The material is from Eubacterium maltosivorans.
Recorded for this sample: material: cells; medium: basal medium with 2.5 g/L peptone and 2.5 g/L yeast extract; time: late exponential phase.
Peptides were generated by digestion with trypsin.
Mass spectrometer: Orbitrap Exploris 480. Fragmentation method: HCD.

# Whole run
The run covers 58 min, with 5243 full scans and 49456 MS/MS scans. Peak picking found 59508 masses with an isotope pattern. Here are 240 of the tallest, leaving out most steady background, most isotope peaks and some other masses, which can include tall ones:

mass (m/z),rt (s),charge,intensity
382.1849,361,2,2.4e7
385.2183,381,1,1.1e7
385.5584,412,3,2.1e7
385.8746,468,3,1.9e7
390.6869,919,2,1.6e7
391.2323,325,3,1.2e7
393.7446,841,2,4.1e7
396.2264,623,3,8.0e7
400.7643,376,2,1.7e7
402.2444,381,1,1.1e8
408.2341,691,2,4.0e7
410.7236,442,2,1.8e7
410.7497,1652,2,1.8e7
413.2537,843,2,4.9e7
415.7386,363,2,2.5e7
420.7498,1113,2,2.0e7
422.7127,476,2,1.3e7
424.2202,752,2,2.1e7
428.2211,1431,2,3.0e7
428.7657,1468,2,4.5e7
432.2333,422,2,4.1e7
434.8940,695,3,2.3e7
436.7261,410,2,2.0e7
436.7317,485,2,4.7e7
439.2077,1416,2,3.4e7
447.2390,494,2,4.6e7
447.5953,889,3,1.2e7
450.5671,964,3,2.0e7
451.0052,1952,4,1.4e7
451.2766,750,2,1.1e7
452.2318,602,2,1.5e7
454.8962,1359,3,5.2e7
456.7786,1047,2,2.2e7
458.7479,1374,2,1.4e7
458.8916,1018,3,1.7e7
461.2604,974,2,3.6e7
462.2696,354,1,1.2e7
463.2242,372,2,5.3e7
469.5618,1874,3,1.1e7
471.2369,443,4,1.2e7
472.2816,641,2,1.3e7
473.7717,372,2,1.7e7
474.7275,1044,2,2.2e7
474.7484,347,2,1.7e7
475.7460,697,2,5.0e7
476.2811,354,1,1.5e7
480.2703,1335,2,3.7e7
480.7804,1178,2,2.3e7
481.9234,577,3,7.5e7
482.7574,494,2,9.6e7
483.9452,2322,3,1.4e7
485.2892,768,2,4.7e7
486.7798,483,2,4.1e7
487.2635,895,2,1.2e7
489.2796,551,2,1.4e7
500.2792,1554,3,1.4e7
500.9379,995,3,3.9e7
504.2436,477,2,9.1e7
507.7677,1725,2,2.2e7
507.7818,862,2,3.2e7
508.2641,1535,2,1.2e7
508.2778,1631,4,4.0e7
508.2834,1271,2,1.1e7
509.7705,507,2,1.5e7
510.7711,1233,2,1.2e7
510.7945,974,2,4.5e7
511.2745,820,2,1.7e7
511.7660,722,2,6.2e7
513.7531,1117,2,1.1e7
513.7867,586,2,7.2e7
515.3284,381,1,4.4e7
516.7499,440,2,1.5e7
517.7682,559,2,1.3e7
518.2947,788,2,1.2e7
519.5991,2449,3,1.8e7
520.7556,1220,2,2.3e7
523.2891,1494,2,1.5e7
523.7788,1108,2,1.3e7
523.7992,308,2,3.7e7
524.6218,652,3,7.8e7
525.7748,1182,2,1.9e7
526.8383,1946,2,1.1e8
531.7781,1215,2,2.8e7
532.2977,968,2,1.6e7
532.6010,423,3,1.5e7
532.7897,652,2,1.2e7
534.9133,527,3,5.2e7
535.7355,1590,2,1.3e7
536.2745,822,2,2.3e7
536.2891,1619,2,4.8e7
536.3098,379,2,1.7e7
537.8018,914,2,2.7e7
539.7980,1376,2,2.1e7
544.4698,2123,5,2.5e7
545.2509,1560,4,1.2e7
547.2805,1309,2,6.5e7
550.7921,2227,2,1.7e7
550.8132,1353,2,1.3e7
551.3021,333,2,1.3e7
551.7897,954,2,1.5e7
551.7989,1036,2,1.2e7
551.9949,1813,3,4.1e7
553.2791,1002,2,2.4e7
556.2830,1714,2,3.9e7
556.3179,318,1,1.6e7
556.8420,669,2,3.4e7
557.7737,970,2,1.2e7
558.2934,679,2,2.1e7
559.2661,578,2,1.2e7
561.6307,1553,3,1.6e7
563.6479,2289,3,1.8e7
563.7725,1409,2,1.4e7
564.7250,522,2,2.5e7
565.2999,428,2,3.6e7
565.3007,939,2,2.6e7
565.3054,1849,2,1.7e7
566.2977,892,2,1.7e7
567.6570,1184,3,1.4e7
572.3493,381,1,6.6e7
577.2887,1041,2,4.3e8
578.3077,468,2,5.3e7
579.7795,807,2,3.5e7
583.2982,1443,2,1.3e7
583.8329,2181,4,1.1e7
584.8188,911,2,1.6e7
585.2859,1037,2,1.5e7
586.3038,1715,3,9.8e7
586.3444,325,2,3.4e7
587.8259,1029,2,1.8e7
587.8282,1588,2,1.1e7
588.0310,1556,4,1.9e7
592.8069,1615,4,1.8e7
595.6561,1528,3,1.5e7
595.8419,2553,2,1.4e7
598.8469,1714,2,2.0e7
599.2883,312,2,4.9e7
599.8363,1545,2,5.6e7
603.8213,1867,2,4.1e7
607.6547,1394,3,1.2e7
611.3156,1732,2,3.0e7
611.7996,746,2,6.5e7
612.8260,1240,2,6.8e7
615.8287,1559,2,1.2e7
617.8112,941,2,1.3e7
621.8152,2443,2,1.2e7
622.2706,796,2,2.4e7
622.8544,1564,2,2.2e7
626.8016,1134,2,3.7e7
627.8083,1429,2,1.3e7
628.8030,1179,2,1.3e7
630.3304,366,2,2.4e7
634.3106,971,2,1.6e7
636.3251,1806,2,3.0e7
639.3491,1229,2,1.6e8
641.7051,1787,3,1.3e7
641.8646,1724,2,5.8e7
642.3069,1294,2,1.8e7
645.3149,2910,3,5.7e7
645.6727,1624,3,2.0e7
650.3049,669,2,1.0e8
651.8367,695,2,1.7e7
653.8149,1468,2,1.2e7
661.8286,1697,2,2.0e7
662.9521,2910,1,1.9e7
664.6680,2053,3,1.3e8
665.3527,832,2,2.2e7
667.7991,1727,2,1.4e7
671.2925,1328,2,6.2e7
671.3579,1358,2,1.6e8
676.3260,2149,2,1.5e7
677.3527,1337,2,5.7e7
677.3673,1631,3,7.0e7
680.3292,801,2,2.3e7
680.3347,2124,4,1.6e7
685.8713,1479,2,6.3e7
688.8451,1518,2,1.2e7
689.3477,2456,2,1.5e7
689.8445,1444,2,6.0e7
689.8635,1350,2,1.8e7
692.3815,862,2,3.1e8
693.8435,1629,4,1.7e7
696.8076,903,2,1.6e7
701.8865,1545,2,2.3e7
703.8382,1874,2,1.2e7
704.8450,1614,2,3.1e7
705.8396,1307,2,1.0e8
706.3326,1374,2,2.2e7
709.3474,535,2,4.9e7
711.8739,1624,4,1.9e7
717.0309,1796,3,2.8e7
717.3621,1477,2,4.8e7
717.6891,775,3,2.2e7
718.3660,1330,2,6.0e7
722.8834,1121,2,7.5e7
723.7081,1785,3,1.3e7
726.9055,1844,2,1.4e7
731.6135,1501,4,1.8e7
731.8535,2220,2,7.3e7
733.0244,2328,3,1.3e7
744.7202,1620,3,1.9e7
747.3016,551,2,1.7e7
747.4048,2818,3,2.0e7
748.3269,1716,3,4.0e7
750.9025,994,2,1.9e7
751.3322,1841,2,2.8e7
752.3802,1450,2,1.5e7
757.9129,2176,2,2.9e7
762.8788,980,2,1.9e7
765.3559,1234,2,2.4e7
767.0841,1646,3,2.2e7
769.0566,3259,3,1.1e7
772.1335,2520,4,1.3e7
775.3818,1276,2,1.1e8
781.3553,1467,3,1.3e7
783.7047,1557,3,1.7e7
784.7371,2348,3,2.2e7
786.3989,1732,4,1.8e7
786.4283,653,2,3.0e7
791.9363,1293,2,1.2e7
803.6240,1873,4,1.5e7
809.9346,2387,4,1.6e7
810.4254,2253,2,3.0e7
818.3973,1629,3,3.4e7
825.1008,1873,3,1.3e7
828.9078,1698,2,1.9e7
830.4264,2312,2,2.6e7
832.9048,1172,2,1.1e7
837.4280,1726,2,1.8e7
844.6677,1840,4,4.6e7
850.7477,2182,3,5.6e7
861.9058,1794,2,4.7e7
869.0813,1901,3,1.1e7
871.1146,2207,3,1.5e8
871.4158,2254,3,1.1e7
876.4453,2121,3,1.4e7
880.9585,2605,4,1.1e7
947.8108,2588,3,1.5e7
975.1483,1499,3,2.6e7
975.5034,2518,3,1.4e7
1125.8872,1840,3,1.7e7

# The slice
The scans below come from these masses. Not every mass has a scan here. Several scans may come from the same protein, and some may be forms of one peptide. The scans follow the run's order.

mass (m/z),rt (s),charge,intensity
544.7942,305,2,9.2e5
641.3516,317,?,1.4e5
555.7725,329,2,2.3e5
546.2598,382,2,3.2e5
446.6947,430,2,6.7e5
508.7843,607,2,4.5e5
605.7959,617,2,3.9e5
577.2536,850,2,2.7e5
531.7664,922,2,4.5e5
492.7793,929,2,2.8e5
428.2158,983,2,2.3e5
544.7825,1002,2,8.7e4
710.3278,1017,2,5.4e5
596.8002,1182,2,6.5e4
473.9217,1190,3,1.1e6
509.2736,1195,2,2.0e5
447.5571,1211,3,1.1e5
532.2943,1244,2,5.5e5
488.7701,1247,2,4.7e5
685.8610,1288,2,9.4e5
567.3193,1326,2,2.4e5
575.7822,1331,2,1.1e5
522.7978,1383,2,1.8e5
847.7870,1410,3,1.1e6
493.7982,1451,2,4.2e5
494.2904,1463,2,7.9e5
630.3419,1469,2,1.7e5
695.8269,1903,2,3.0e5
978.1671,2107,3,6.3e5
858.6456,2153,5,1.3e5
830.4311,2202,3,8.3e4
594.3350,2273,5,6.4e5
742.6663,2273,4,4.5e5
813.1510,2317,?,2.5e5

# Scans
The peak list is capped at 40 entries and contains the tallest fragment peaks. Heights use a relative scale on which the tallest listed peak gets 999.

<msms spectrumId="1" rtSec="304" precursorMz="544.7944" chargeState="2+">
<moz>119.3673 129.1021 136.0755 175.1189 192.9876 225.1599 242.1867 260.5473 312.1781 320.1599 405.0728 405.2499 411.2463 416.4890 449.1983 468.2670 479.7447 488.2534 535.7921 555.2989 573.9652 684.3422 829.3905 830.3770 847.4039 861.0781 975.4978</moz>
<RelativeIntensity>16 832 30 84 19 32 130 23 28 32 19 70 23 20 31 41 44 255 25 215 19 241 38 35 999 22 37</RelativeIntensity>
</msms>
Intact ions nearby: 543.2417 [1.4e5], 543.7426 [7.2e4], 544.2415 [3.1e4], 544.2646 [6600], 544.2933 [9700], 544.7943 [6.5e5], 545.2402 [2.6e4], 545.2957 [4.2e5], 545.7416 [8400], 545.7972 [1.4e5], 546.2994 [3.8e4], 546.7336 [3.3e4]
Peak identities: 175.1189 (y1 +R), 312.1781 (y2 +H), 411.2463 (y3 +V), 468.2670 (y4 +G), 555.2989 (y5 +S), 684.3422 (y6 +E), 847.4039 (y7 +Y), 975.4978 (y8 +K), 488.2534 (y8 2+), 242.1867 (b2 +LK), 405.2499 (b3 +Y), 829.3905 (y7-H2O), 830.3770 (y7-NH3), 479.7447 (y8-NH3 2+), 225.1599 (b2-NH3), 535.7921 (parent-H2O 2+), 136.0755 (imm. Y)
Peptide call: LKYESGVHR
Match confidence: 99%

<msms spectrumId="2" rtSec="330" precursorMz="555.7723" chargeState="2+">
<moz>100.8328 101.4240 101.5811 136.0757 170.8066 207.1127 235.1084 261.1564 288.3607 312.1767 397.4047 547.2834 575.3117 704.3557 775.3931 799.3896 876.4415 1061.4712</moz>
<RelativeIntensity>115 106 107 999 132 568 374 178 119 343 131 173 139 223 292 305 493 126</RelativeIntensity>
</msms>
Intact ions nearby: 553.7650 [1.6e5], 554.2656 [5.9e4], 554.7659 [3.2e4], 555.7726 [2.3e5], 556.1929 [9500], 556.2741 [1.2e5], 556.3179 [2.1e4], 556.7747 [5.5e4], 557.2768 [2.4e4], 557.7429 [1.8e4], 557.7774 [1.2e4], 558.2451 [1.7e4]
Peak identities: 261.1564 (y2 +NK), 575.3117 (y5 +TNV), 704.3557 (y6 +E), 775.3931 (y7 +A), 876.4415 (y8 +T), 235.1084 (b2 +YA), 207.1127 (a2), 136.0757 (imm. Y)
Peptide call: YATAETNVNK
Match confidence: 99%

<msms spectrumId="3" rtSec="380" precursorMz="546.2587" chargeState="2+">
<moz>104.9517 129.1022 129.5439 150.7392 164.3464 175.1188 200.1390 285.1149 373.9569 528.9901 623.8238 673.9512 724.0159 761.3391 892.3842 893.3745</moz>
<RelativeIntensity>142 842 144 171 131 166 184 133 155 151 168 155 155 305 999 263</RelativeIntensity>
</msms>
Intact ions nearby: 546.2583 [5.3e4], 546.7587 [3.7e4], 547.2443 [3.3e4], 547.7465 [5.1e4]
Peak identities: 175.1188 (y1 +R), 761.3391 (y6), 892.3842 (y7 +M), 200.1390 (b2 +AK)
Peptide call: AKMDDLNER
Match confidence: 90%

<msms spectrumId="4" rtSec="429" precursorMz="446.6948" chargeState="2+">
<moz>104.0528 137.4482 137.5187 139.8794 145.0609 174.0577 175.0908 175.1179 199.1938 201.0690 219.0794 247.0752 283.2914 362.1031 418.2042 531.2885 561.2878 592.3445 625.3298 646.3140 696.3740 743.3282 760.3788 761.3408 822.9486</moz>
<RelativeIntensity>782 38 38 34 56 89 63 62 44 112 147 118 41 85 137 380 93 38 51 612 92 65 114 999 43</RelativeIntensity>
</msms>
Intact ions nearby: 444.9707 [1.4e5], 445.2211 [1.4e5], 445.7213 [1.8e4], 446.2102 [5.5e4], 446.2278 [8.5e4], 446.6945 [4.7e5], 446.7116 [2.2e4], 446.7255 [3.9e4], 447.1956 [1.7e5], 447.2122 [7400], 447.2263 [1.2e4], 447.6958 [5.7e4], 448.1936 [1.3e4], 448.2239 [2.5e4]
Peak identities: 175.1179 (y1 +R), 418.2042 (y3 +NE), 531.2885 (y4 +L), 646.3140 (y5 +D), 761.3408 (y6 +D), 247.0752 (b2 +MD), 362.1031 (b3 +D), 743.3282 (y6-H2O), 219.0794 (a2), 104.0528 (imm. M)
Peptide call: MDDLNER
Match confidence: 99%

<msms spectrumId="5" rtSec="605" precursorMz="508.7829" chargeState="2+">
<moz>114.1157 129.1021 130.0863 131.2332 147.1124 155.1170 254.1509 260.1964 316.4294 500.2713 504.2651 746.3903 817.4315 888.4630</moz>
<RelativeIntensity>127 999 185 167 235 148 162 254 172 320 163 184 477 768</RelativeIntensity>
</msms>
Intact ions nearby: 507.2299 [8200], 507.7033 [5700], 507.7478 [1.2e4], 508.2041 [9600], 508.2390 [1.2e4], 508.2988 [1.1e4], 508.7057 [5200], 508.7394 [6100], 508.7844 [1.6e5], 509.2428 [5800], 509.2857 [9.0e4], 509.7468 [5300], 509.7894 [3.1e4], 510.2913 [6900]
Peak identities: 147.1124 (y1 +K), 260.1964 (y2 +L), 504.2651 (y4 +DE), 746.3903 (y6 +LE), 817.4315 (y7 +A), 888.4630 (y8 +A), 129.1021 (y1-H2O), 130.0863 (y1-NH3), 254.1509 (b3-NH3), 500.2713 (parent-NH3 2+)
Peptide call: KAALEDELK
Match confidence: 99%

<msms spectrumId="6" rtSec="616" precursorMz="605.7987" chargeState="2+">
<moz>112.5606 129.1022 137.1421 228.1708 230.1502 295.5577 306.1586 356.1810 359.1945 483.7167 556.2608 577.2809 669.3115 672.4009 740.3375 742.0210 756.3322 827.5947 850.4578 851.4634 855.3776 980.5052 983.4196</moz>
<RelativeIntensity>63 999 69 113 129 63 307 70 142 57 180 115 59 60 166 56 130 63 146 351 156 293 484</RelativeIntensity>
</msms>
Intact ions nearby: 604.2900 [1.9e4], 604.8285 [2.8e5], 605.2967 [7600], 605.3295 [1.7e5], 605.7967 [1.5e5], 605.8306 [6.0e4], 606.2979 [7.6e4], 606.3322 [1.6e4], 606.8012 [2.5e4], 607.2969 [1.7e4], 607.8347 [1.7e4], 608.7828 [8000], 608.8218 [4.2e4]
Peak identities: 306.1586 (y2 +MR), 577.2809 (y5 +GVD), 740.3375 (y6 +Y), 855.3776 (y7 +D), 983.4196 (y8 +Q), 556.2608 (y9 2+ +K), 228.1708 (b2 +VK)
Peptide call: VKQDYGVDMR
Match confidence: 99%

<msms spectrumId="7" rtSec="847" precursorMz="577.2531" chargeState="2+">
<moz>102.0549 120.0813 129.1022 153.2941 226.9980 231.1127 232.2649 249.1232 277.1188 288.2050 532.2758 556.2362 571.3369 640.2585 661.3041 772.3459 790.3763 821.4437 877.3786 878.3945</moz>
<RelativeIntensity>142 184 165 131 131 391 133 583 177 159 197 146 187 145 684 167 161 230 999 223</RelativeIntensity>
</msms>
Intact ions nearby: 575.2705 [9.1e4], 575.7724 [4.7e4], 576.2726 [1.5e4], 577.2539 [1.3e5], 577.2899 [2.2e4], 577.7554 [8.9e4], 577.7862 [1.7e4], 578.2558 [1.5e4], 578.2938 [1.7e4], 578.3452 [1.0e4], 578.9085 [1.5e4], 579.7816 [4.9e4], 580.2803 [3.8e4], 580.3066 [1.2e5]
Peak identities: 288.2050 (y2 +IR), 532.2758 (y4 +DE), 661.3041 (y5 +E), 877.3786 (y7 +SE), 277.1188 (b2 +EF), 772.3459 (y6-H2O), 102.0549 (a1), 249.1232 (a2), 120.0813 (imm. F)
Peptide call: EFSEEDEIR
Match confidence: 99%

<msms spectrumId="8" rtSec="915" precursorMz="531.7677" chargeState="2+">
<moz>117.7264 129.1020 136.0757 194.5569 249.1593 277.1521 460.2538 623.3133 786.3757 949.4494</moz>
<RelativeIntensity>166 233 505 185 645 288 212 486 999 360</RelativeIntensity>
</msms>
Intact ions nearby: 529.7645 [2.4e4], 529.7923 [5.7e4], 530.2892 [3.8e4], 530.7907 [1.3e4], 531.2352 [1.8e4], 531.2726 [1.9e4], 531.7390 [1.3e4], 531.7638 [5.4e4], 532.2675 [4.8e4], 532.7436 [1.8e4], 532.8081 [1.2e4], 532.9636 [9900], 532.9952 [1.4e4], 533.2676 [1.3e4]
Peak identities: 460.2538 (y4), 623.3133 (y5 +Y), 786.3757 (y6 +Y), 949.4494 (y7 +Y), 277.1521 (b2 +IY), 249.1593 (a2), 136.0757 (imm. Y)
Peptide call: IYYYSTPR
Match confidence: 99%

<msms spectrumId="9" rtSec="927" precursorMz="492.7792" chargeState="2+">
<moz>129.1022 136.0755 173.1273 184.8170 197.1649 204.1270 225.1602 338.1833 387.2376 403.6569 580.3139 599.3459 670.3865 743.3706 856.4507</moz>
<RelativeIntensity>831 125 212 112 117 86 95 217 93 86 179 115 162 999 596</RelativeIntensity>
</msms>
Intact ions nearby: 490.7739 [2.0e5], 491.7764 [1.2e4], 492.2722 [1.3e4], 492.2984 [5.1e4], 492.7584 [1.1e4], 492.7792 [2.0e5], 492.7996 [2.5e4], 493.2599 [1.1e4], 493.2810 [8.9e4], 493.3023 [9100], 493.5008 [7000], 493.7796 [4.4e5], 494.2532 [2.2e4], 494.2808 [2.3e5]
Peak identities: 338.1833 (y2 +YR), 580.3139 (y4 +LE), 743.3706 (y5 +Y), 856.4507 (y6 +L), 225.1602 (b2-NH3), 387.2376 (b3-H2O), 136.0755 (imm. Y)
Peptide call: KLYLEYR
Match confidence: 99%

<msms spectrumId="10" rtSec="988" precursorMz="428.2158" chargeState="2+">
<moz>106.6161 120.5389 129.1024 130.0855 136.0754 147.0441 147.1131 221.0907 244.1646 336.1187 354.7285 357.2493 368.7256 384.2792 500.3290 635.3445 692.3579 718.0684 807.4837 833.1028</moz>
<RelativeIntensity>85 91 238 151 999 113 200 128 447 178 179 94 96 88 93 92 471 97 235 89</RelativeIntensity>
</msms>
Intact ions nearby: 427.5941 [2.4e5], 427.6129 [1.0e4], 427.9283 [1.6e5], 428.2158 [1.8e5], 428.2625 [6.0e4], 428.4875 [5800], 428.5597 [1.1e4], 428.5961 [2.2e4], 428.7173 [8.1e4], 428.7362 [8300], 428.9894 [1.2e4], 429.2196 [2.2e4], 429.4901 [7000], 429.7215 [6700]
Peak identities: 147.1131 (y1 +K), 244.1646 (y2 +P), 357.2493 (y3 +L), 635.3445 (y5 +YD), 692.3579 (y6 +G), 221.0907 (b2 +YG), 129.1024 (y1-H2O), 130.0855 (y1-NH3), 336.1187 (internal-GYD), 136.0754 (imm. Y)
Peptide call: YGYDLPK
Match confidence: 99%

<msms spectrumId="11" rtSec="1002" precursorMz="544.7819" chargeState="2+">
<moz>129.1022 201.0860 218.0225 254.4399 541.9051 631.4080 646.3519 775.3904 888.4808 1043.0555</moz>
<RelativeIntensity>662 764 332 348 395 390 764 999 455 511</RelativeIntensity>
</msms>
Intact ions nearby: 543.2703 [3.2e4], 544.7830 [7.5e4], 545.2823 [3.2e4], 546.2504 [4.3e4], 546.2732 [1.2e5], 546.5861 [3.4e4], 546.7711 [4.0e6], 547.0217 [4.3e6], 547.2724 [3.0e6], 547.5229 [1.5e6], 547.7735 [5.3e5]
Peak identities: 646.3519 (y5), 775.3904 (y6 +E), 888.4808 (y7 +L), 201.0860 (b2 +AE)
Peptide call: AELEELTQR
Match confidence: 90%

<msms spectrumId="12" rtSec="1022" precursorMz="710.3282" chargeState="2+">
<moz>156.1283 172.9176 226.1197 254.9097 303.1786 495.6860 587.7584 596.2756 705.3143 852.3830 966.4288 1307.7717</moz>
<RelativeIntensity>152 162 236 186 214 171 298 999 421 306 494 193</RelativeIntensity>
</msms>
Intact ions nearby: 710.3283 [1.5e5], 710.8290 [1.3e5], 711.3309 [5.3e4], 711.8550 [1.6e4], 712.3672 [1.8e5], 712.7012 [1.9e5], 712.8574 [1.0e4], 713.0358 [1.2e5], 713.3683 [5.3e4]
Peak identities: 303.1786 (y3 +GAR), 705.3143 (y7), 852.3830 (y8 +F), 966.4288 (y9 +N), 596.2756 (y11 2+ +PQ), 587.7584 (y11-NH3 2+), 226.1197 (internal-PQ)
Peptide call: LDPQNFEASDGAR
Match confidence: 90%

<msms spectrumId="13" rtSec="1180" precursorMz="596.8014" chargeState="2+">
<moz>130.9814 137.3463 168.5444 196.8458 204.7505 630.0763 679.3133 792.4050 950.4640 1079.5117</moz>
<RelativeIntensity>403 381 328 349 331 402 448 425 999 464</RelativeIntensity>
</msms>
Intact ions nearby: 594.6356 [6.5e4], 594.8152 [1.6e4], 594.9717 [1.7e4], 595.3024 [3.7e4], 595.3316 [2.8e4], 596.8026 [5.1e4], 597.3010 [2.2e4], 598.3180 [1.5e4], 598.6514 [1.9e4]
Peak identities: 679.3133 (y6), 792.4050 (y7 +L), 950.4640 (y9 +GT), 1079.5117 (y10 +E)
Peptide call: IEGTLFGNGER
Match confidence: 90%

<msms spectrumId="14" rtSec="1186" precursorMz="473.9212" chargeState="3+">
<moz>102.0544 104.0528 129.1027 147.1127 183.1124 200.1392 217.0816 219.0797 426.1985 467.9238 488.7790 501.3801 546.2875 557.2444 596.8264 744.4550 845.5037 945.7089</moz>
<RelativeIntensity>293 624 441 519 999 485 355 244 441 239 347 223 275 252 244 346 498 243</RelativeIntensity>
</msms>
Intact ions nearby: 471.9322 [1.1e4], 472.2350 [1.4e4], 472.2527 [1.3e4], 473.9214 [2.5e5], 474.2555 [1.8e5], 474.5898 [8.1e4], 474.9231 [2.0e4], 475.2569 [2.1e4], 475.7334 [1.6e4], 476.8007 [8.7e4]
Peak identities: 147.1127 (y1 +K), 501.3801 (y4 +LLK), 744.4550 (y6 +NE), 845.5037 (y7 +T), 488.7790 (y8 2+ +M), 546.2875 (y9 2+ +D), 596.8264 (y10 2+ +T), 129.1027 (y1-H2O), 426.1985 (b4-H2O), 557.2444 (b5-H2O), 200.1392 (a2), 467.9238 (parent-H2O 3+), 217.0816 (internal-TD), 102.0544 (imm. E), 104.0528 (imm. M)
Peptide call: QVTDMTNELLKK
Match confidence: 99%

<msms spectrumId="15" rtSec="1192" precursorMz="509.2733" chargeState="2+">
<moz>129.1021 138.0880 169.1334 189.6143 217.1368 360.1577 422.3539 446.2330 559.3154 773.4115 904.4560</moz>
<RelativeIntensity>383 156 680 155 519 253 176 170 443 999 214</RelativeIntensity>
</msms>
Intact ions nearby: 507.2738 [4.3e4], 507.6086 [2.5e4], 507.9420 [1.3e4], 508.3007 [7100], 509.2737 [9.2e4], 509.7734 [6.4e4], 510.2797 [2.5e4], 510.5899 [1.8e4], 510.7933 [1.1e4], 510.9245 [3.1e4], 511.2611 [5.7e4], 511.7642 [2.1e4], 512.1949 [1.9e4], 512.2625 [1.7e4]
Peak identities: 446.2330 (y4), 559.3154 (y5 +I), 773.4115 (y7 +DV), 904.4560 (y8 +M), 360.1577 (b3 +LMD), 217.1368 (a2)
Peptide call: LMDVIAAER
Match confidence: 99%

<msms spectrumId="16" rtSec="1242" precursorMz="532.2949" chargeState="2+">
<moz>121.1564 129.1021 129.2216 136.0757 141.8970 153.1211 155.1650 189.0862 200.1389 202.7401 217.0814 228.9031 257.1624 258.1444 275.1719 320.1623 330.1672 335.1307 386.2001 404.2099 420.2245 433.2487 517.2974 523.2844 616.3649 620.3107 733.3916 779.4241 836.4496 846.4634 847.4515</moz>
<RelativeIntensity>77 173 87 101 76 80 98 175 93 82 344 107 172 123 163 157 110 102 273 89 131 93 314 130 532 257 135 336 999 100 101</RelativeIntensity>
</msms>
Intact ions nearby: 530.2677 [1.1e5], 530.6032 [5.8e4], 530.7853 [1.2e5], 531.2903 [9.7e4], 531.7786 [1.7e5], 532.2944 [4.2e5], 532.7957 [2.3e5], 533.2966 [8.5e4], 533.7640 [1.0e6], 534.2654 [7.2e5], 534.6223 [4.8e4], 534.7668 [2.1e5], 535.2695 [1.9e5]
Peak identities: 275.1719 (y2 +QK), 404.2099 (y3 +E), 517.2974 (y4 +L), 616.3649 (y5 +V), 779.4241 (y6 +Y), 836.4496 (y7 +G), 129.1021 (y1-H2O), 257.1624 (y2-H2O), 258.1444 (y2-NH3), 386.2001 (y3-H2O), 200.1389 (a3), 523.2844 (parent-H2O 2+), 320.1623 (internal-GYV), 136.0757 (imm. Y)
Peptide call: GGIGYVLEQK
Match confidence: 99%

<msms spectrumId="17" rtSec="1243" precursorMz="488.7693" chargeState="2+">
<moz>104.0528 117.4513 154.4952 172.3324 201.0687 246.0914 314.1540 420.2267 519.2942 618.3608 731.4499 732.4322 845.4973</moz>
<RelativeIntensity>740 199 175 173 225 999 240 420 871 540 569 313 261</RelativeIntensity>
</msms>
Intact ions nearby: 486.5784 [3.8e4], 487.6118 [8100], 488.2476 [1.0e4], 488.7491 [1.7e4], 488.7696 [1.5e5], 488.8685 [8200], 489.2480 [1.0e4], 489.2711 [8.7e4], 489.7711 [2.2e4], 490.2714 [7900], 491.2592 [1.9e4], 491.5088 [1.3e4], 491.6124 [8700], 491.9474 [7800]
Peak identities: 420.2267 (y3 +C(+71.04)VK), 519.2942 (y4 +V), 618.3608 (y5 +V), 731.4499 (y6 +I), 845.4973 (y7 +N), 246.0914 (b2 +MN), 104.0528 (imm. M)
Peptide call: MNIVVC(+71.04)VK
Match confidence: 75%

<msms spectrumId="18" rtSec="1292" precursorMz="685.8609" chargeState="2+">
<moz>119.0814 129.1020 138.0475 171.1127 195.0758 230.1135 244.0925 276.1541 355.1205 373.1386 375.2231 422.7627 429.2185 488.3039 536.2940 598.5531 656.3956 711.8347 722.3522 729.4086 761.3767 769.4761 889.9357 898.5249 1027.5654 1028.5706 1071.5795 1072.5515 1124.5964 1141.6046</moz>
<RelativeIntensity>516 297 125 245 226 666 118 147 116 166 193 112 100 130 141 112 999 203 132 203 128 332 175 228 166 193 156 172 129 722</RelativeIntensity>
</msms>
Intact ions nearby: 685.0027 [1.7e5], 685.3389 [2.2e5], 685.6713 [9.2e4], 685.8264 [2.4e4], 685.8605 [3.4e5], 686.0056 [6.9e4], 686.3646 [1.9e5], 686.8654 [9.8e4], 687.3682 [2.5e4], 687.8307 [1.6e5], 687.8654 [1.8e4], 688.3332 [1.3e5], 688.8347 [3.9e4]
Peak identities: 276.1541 (y2 +EK), 375.2231 (y3 +V), 488.3039 (y4 +L), 656.3956 (y6 +PA), 769.4761 (y7 +L), 898.5249 (y8 +E), 1027.5654 (y9 +E), 1141.6046 (y10 +N), 230.1135 (b2 +TQ), 129.1020 (y1-H2O), 244.0925 (internal-NE), 1028.5706 (y9 M+1)
Peptide call: TQNEELPALVEK
Match confidence: 99%

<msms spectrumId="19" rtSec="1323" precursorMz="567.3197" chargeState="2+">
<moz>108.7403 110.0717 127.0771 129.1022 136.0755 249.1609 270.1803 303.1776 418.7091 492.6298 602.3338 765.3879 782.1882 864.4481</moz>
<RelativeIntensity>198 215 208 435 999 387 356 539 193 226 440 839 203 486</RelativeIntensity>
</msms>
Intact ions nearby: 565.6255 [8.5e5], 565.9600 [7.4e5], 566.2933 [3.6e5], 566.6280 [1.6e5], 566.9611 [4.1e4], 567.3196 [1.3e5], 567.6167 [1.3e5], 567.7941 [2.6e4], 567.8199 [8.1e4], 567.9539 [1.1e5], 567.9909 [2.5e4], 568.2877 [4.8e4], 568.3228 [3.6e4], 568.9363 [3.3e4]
Peak identities: 303.1776 (y2 +QR), 765.3879 (y6), 864.4481 (y7 +V), 270.1803 (b3 +GVI), 129.1022 (a2), 136.0755 (imm. Y)
Peptide call: GVIVYAIDQR
Match confidence: 90%

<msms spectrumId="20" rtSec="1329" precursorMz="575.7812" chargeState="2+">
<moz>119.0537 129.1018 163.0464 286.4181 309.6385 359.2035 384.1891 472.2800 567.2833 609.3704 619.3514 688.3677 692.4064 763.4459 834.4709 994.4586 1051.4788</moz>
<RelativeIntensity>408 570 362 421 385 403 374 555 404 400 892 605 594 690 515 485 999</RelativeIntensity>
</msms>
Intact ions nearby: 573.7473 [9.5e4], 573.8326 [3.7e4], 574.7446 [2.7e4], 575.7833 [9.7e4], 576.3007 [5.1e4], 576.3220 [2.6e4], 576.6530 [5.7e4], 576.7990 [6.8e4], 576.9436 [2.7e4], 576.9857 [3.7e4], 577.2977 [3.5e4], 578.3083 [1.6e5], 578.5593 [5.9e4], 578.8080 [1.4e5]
Peak identities: 359.2035 (y3 +SPR), 472.2800 (y4 +I), 619.3514 (y5 +F), 994.4586 (y8 +DEM), 1051.4788 (y9 +G), 129.1018 (a2)
Peptide call: VGDEMFISPR
Match confidence: 99%

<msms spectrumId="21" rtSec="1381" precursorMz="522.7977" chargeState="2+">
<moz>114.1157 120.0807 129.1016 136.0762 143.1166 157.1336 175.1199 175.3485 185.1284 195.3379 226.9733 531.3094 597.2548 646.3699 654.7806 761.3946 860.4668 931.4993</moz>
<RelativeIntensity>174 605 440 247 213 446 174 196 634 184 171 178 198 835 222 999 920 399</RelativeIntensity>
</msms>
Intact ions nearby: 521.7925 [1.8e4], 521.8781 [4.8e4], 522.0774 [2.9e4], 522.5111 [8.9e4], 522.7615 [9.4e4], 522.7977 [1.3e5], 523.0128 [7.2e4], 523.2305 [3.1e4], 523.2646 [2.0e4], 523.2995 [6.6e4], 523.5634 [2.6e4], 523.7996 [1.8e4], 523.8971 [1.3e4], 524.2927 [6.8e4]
Peak identities: 175.1199 (y1 +R), 646.3699 (y6), 761.3946 (y7 +D), 860.4668 (y8 +V), 931.4993 (y9 +A), 185.1284 (b2 +IA), 157.1336 (a2)
Peptide call: IAVDGAVMLR
Match confidence: 99%

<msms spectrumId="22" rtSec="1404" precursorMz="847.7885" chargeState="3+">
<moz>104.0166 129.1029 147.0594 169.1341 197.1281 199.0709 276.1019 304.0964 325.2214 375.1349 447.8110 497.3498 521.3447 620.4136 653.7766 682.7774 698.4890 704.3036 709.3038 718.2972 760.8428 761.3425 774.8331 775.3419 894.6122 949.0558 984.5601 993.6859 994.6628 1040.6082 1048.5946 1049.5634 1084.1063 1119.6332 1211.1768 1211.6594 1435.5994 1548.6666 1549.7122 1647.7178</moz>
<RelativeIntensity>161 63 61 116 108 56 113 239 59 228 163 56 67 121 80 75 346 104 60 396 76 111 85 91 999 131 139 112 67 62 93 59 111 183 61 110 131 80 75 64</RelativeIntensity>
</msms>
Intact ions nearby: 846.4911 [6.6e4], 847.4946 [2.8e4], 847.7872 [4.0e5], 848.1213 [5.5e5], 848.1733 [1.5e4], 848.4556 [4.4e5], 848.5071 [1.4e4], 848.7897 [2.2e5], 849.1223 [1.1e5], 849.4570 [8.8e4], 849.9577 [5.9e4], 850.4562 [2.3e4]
Peak identities: no ion series assigned
Peptide call: none found

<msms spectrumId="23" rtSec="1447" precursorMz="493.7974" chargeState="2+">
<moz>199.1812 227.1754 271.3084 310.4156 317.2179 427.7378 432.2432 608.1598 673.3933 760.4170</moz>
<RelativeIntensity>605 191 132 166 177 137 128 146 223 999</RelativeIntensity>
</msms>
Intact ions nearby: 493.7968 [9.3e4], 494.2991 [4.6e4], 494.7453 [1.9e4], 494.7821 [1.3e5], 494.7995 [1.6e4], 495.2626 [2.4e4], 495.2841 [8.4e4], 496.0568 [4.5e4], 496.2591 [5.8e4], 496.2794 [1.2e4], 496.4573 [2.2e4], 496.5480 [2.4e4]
Peak identities: 317.2179 (y3 +GLK), 432.2432 (y4 +D), 673.3933 (y7 +GAL), 760.4170 (y8 +S), 227.1754 (b2 +LL), 199.1812 (a2)
Peptide call: LLSGALDGLK
Match confidence: 90%

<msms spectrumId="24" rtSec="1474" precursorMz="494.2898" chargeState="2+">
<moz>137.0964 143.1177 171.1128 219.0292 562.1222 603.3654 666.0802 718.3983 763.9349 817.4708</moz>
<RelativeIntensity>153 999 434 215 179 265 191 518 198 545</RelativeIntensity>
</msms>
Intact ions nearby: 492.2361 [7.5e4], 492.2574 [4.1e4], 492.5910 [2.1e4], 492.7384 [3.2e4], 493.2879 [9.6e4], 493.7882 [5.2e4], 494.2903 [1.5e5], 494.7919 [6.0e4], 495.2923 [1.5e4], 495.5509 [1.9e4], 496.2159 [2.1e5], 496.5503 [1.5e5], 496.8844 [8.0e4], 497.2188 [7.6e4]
Peak identities: 603.3654 (y5), 718.3983 (y6 +D), 817.4708 (y7 +V), 171.1128 (b2 +GI), 143.1177 (a2)
Peptide call: GIVDIETLK
Match confidence: 90%

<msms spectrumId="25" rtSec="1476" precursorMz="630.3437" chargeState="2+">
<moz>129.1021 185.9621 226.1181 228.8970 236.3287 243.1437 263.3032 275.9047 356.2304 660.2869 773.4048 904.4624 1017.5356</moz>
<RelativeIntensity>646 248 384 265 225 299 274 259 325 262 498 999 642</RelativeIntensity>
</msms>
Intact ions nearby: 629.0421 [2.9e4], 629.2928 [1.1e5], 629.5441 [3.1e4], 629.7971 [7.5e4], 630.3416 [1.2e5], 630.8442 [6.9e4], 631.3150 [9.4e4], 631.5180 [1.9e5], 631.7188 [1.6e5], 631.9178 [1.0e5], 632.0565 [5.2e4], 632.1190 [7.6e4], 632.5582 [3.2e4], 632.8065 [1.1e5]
Peak identities: 773.4048 (y7), 904.4624 (y8 +M), 1017.5356 (y9 +L), 243.1437 (b2 +NK), 356.2304 (b3 +L), 226.1181 (b2-NH3)
Peptide call: NKLMDVIAAER
Match confidence: 90%

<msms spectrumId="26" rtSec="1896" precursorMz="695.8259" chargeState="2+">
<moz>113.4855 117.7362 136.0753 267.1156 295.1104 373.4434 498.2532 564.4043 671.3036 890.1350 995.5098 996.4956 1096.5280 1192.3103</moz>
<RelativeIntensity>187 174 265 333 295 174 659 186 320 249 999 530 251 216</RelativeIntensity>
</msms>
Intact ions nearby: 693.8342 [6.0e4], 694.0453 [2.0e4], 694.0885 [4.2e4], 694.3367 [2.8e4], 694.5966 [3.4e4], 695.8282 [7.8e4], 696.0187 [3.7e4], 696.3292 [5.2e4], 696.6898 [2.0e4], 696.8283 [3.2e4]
Peak identities: 671.3036 (y5), 995.5098 (y9), 498.2532 (y9 2+), 1096.5280 (y10 +T), 295.1104 (b2 +YM), 267.1156 (a2), 136.0753 (imm. Y)
Peptide call: YMTPGGIFDAYR
Match confidence: 90%

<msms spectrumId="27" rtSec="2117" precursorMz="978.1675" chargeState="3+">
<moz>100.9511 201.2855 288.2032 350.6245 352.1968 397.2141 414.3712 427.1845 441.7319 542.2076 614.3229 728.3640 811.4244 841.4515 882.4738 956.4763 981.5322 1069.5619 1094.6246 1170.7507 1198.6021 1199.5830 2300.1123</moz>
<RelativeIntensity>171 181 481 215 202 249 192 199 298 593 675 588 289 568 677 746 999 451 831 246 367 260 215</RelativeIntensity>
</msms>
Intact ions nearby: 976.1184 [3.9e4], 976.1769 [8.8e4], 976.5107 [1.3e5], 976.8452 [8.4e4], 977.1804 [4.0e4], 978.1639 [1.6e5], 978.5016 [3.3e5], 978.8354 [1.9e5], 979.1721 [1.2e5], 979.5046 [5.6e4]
Peak identities: 288.2032 (y2 +LR), 614.3229 (y5 +PND), 728.3640 (y6 +N), 841.4515 (y7 +I), 956.4763 (y8 +D), 1069.5619 (y9 +I), 1198.6021 (y10 +E), 352.1968 (b3 +IHT), 811.4244 (b8), 882.4738 (b9 +A), 441.7319 (b9 2+), 981.5322 (b10 +V), 1094.6246 (b11 +L), 397.2141 (b8-H2O 2+), 542.2076 (internal-PEAED)
Peptide call: IHTSTATVAVLPEAEDVEIDINPNDLR
Match confidence: 90%

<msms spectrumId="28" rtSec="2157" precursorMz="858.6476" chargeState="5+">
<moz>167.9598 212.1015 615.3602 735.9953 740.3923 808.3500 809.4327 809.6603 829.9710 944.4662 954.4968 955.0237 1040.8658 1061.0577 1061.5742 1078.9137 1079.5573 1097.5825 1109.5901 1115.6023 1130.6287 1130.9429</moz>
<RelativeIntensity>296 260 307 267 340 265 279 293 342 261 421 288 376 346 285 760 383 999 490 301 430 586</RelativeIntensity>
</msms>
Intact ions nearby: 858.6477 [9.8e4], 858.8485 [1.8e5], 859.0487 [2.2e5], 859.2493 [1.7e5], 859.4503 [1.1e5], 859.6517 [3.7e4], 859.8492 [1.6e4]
Peak identities: 615.3602 (y11 2+), 954.4968 (y17 2+), 1061.0577 (y19 2+ +NV), 1109.5901 (y20 2+ +P), 1097.5825 (y30 3+), 1130.6287 (y31 3+ +V)
Peptide call: QAIDGDTAQVGPQIAEHLNIPNVSYAEDIKVEGDSVIVKR
Match confidence: 60%

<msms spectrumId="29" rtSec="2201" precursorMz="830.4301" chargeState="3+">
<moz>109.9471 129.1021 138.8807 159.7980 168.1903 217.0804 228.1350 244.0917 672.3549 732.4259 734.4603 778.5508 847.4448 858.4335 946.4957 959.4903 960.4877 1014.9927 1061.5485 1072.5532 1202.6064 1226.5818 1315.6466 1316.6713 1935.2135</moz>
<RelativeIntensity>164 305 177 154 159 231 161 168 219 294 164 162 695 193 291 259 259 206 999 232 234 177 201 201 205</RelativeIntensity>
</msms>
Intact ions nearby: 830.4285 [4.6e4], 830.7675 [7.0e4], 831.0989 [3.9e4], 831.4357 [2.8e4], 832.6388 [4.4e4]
Peak identities: 732.4259 (y7), 847.4448 (y8 +D), 1061.5485 (y10 +DV), 217.0804 (b2 +TD), 672.3549 (b6), 858.4335 (b7 +W), 959.4903 (b8 +T), 1072.5532 (b9 +L), 1315.6466 (b11 +EN), 129.1021 (y1-H2O), 228.1350 (internal-NI), 244.0917 (internal-EN), 960.4877 (b8 M+1)
Peptide call: TDEVKVWTLENIDVDTSNIGLK
Match confidence: 90%

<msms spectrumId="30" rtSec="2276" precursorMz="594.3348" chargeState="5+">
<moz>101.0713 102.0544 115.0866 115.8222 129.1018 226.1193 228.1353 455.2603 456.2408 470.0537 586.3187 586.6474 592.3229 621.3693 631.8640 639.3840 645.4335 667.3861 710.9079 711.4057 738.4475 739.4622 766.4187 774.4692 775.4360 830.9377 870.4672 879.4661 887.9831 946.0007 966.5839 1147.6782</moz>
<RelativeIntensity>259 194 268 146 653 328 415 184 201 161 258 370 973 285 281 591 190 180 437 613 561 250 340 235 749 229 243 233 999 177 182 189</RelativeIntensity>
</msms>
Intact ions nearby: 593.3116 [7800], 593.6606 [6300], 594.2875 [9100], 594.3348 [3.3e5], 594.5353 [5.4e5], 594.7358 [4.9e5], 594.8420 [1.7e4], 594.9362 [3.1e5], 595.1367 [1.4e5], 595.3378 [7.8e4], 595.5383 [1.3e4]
Peak identities: 645.4335 (y5), 774.4692 (y6 +E), 631.8640 (y10 2+), 667.3861 (y11 2+ +A), 710.9079 (y12 2+ +S), 775.4360 (y13 2+ +E), 887.9831 (y15 2+ +PQ), 592.3229 (y15 3+), 639.3840 (b7), 738.4475 (b8 +V), 129.1018 (y1-H2O), 766.4187 (y13-H2O 2+), 830.9377 (y14-NH3 2+), 879.4661 (y15-NH3 2+), 621.3693 (b7-H2O), 226.1193 (internal-PQ), 228.1353 (internal-VQ), 101.0713 (imm. Q), 102.0544 (imm. E), 711.4057 (y12 2+ M+1)
Peptide call: ALKPAGTVVQLDPQESADFLLEKLKEK
Match confidence: 90%

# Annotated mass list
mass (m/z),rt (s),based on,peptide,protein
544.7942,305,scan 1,LKYESGVHR,prfA
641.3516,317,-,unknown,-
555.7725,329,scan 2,YATAETNVNK,Toxic anion resistance protein (A0A4P9C3D2)
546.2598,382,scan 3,AKMDDLNER,murB
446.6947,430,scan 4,MDDLNER,murB
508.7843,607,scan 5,KAALEDELK,prfA
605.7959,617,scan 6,VKQDYGVDMR,murB
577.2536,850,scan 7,EFSEEDEIR,Bh protein (A0A4P9C8B5)
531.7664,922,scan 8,IYYYSTPR,Alpha/beta hydrolase (A0A4P9CCE6)
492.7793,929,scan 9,KLYLEYR,Uncharacterized protein (A0A4P9C7S1)
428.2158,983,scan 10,YGYDLPK,leuA
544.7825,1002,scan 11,AELEELTQR,prfA
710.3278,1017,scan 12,LDPQNFEASDGAR,Alpha/beta hydrolase (A0A4P9CCE6)
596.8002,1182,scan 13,IEGTLFGNGER,leuA
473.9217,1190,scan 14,QVTDMTNELLKK,Toxic anion resistance protein (A0A4P9C3D2)
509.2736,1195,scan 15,LMDVIAAER,murB
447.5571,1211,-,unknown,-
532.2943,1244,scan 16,GGIGYVLEQK,leuA
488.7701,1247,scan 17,MNIVVC(+71.04)VK (uncertain),"Electron transfer flavoprotein small subunit (A0A4P9CAI9), if the peptide is right"
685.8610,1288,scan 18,TQNEELPALVEK,Toxic anion resistance protein (A0A4P9C3D2)
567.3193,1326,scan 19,GVIVYAIDQR,Alpha/beta hydrolase (A0A4P9CCE6)
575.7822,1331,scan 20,VGDEMFISPR,XRE family transcriptional regulator (A0A4P9C6L6)
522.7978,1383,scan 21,IAVDGAVMLR,leuA
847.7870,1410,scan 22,unknown,-
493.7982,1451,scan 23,LLSGALDGLK,ribH
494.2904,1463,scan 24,GIVDIETLK,Toxic anion resistance protein (A0A4P9C3D2)
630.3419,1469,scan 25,NKLMDVIAAER,murB
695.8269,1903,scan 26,YMTPGGIFDAYR,Electron transfer flavoprotein small subunit (A0A4P9CAI9)
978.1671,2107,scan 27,IHTSTATVAVLPEAEDVEIDINPNDLR,prfA
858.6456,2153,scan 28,QAIDGDTAQVGPQIAEHLNIPNVSYAEDIKVEGDSVIVKR (uncertain),"Electron transfer flavoprotein small subunit (A0A4P9CAI9), if the peptide is right"
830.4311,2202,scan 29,TDEVKVWTLENIDVDTSNIGLK,Electron transfer flavoprotein small subunit (A0A4P9CAI9)
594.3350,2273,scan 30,ALKPAGTVVQLDPQESADFLLEKLKEK,Electron transfer flavoprotein small subunit (A0A4P9CAI9)
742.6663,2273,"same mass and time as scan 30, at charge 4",ALKPAGTVVQLDPQESADFLLEKLKEK,Electron transfer flavoprotein small subunit (A0A4P9CAI9)
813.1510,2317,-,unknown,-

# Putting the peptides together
- Scans 1, 5, 11 and 27: 4 peptides of Peptide chain release factor 1 (prfA, A0A4P9CC54). These scans cover residues 80-97, 175-183 and 196-222 of its 357 residues.
- Scans 2, 14, 18 and 24: 4 peptides of Toxic anion resistance protein (CPZ25_000255, A0A4P9C3D2). These scans cover residues 140-149, 196-207, 298-309 and 328-336 of its 383 residues.
- Scans 3, 4, 6, 15 and 25: 5 peptides of UDP-N-acetylenolpyruvoylglucosamine reductase (murB, A0A4P9C768). These scans cover residues 8-18, 204-212 and 285-294 of its 302 residues.
- Scans 8, 12 and 19: 3 peptides of Alpha/beta hydrolase (CPZ25_019210, A0A4P9CCE6). These scans cover residues 4-24 and 56-65 of its 309 residues.
- Scans 10, 13, 16 and 21: 4 peptides of 2-isopropylmalate synthase (leuA, A0A4P9C884). These scans cover residues 150-159, 266-276 and 386-402 of its 552 residues.
- Scans 26, 29 and 30: 3 peptides of Electron transfer flavoprotein small subunit (CPZ25_015215, A0A4P9CAI9). These scans cover residues 185-218 and 231-257 of its 260 residues. Scans 17 and 28 may belong here too.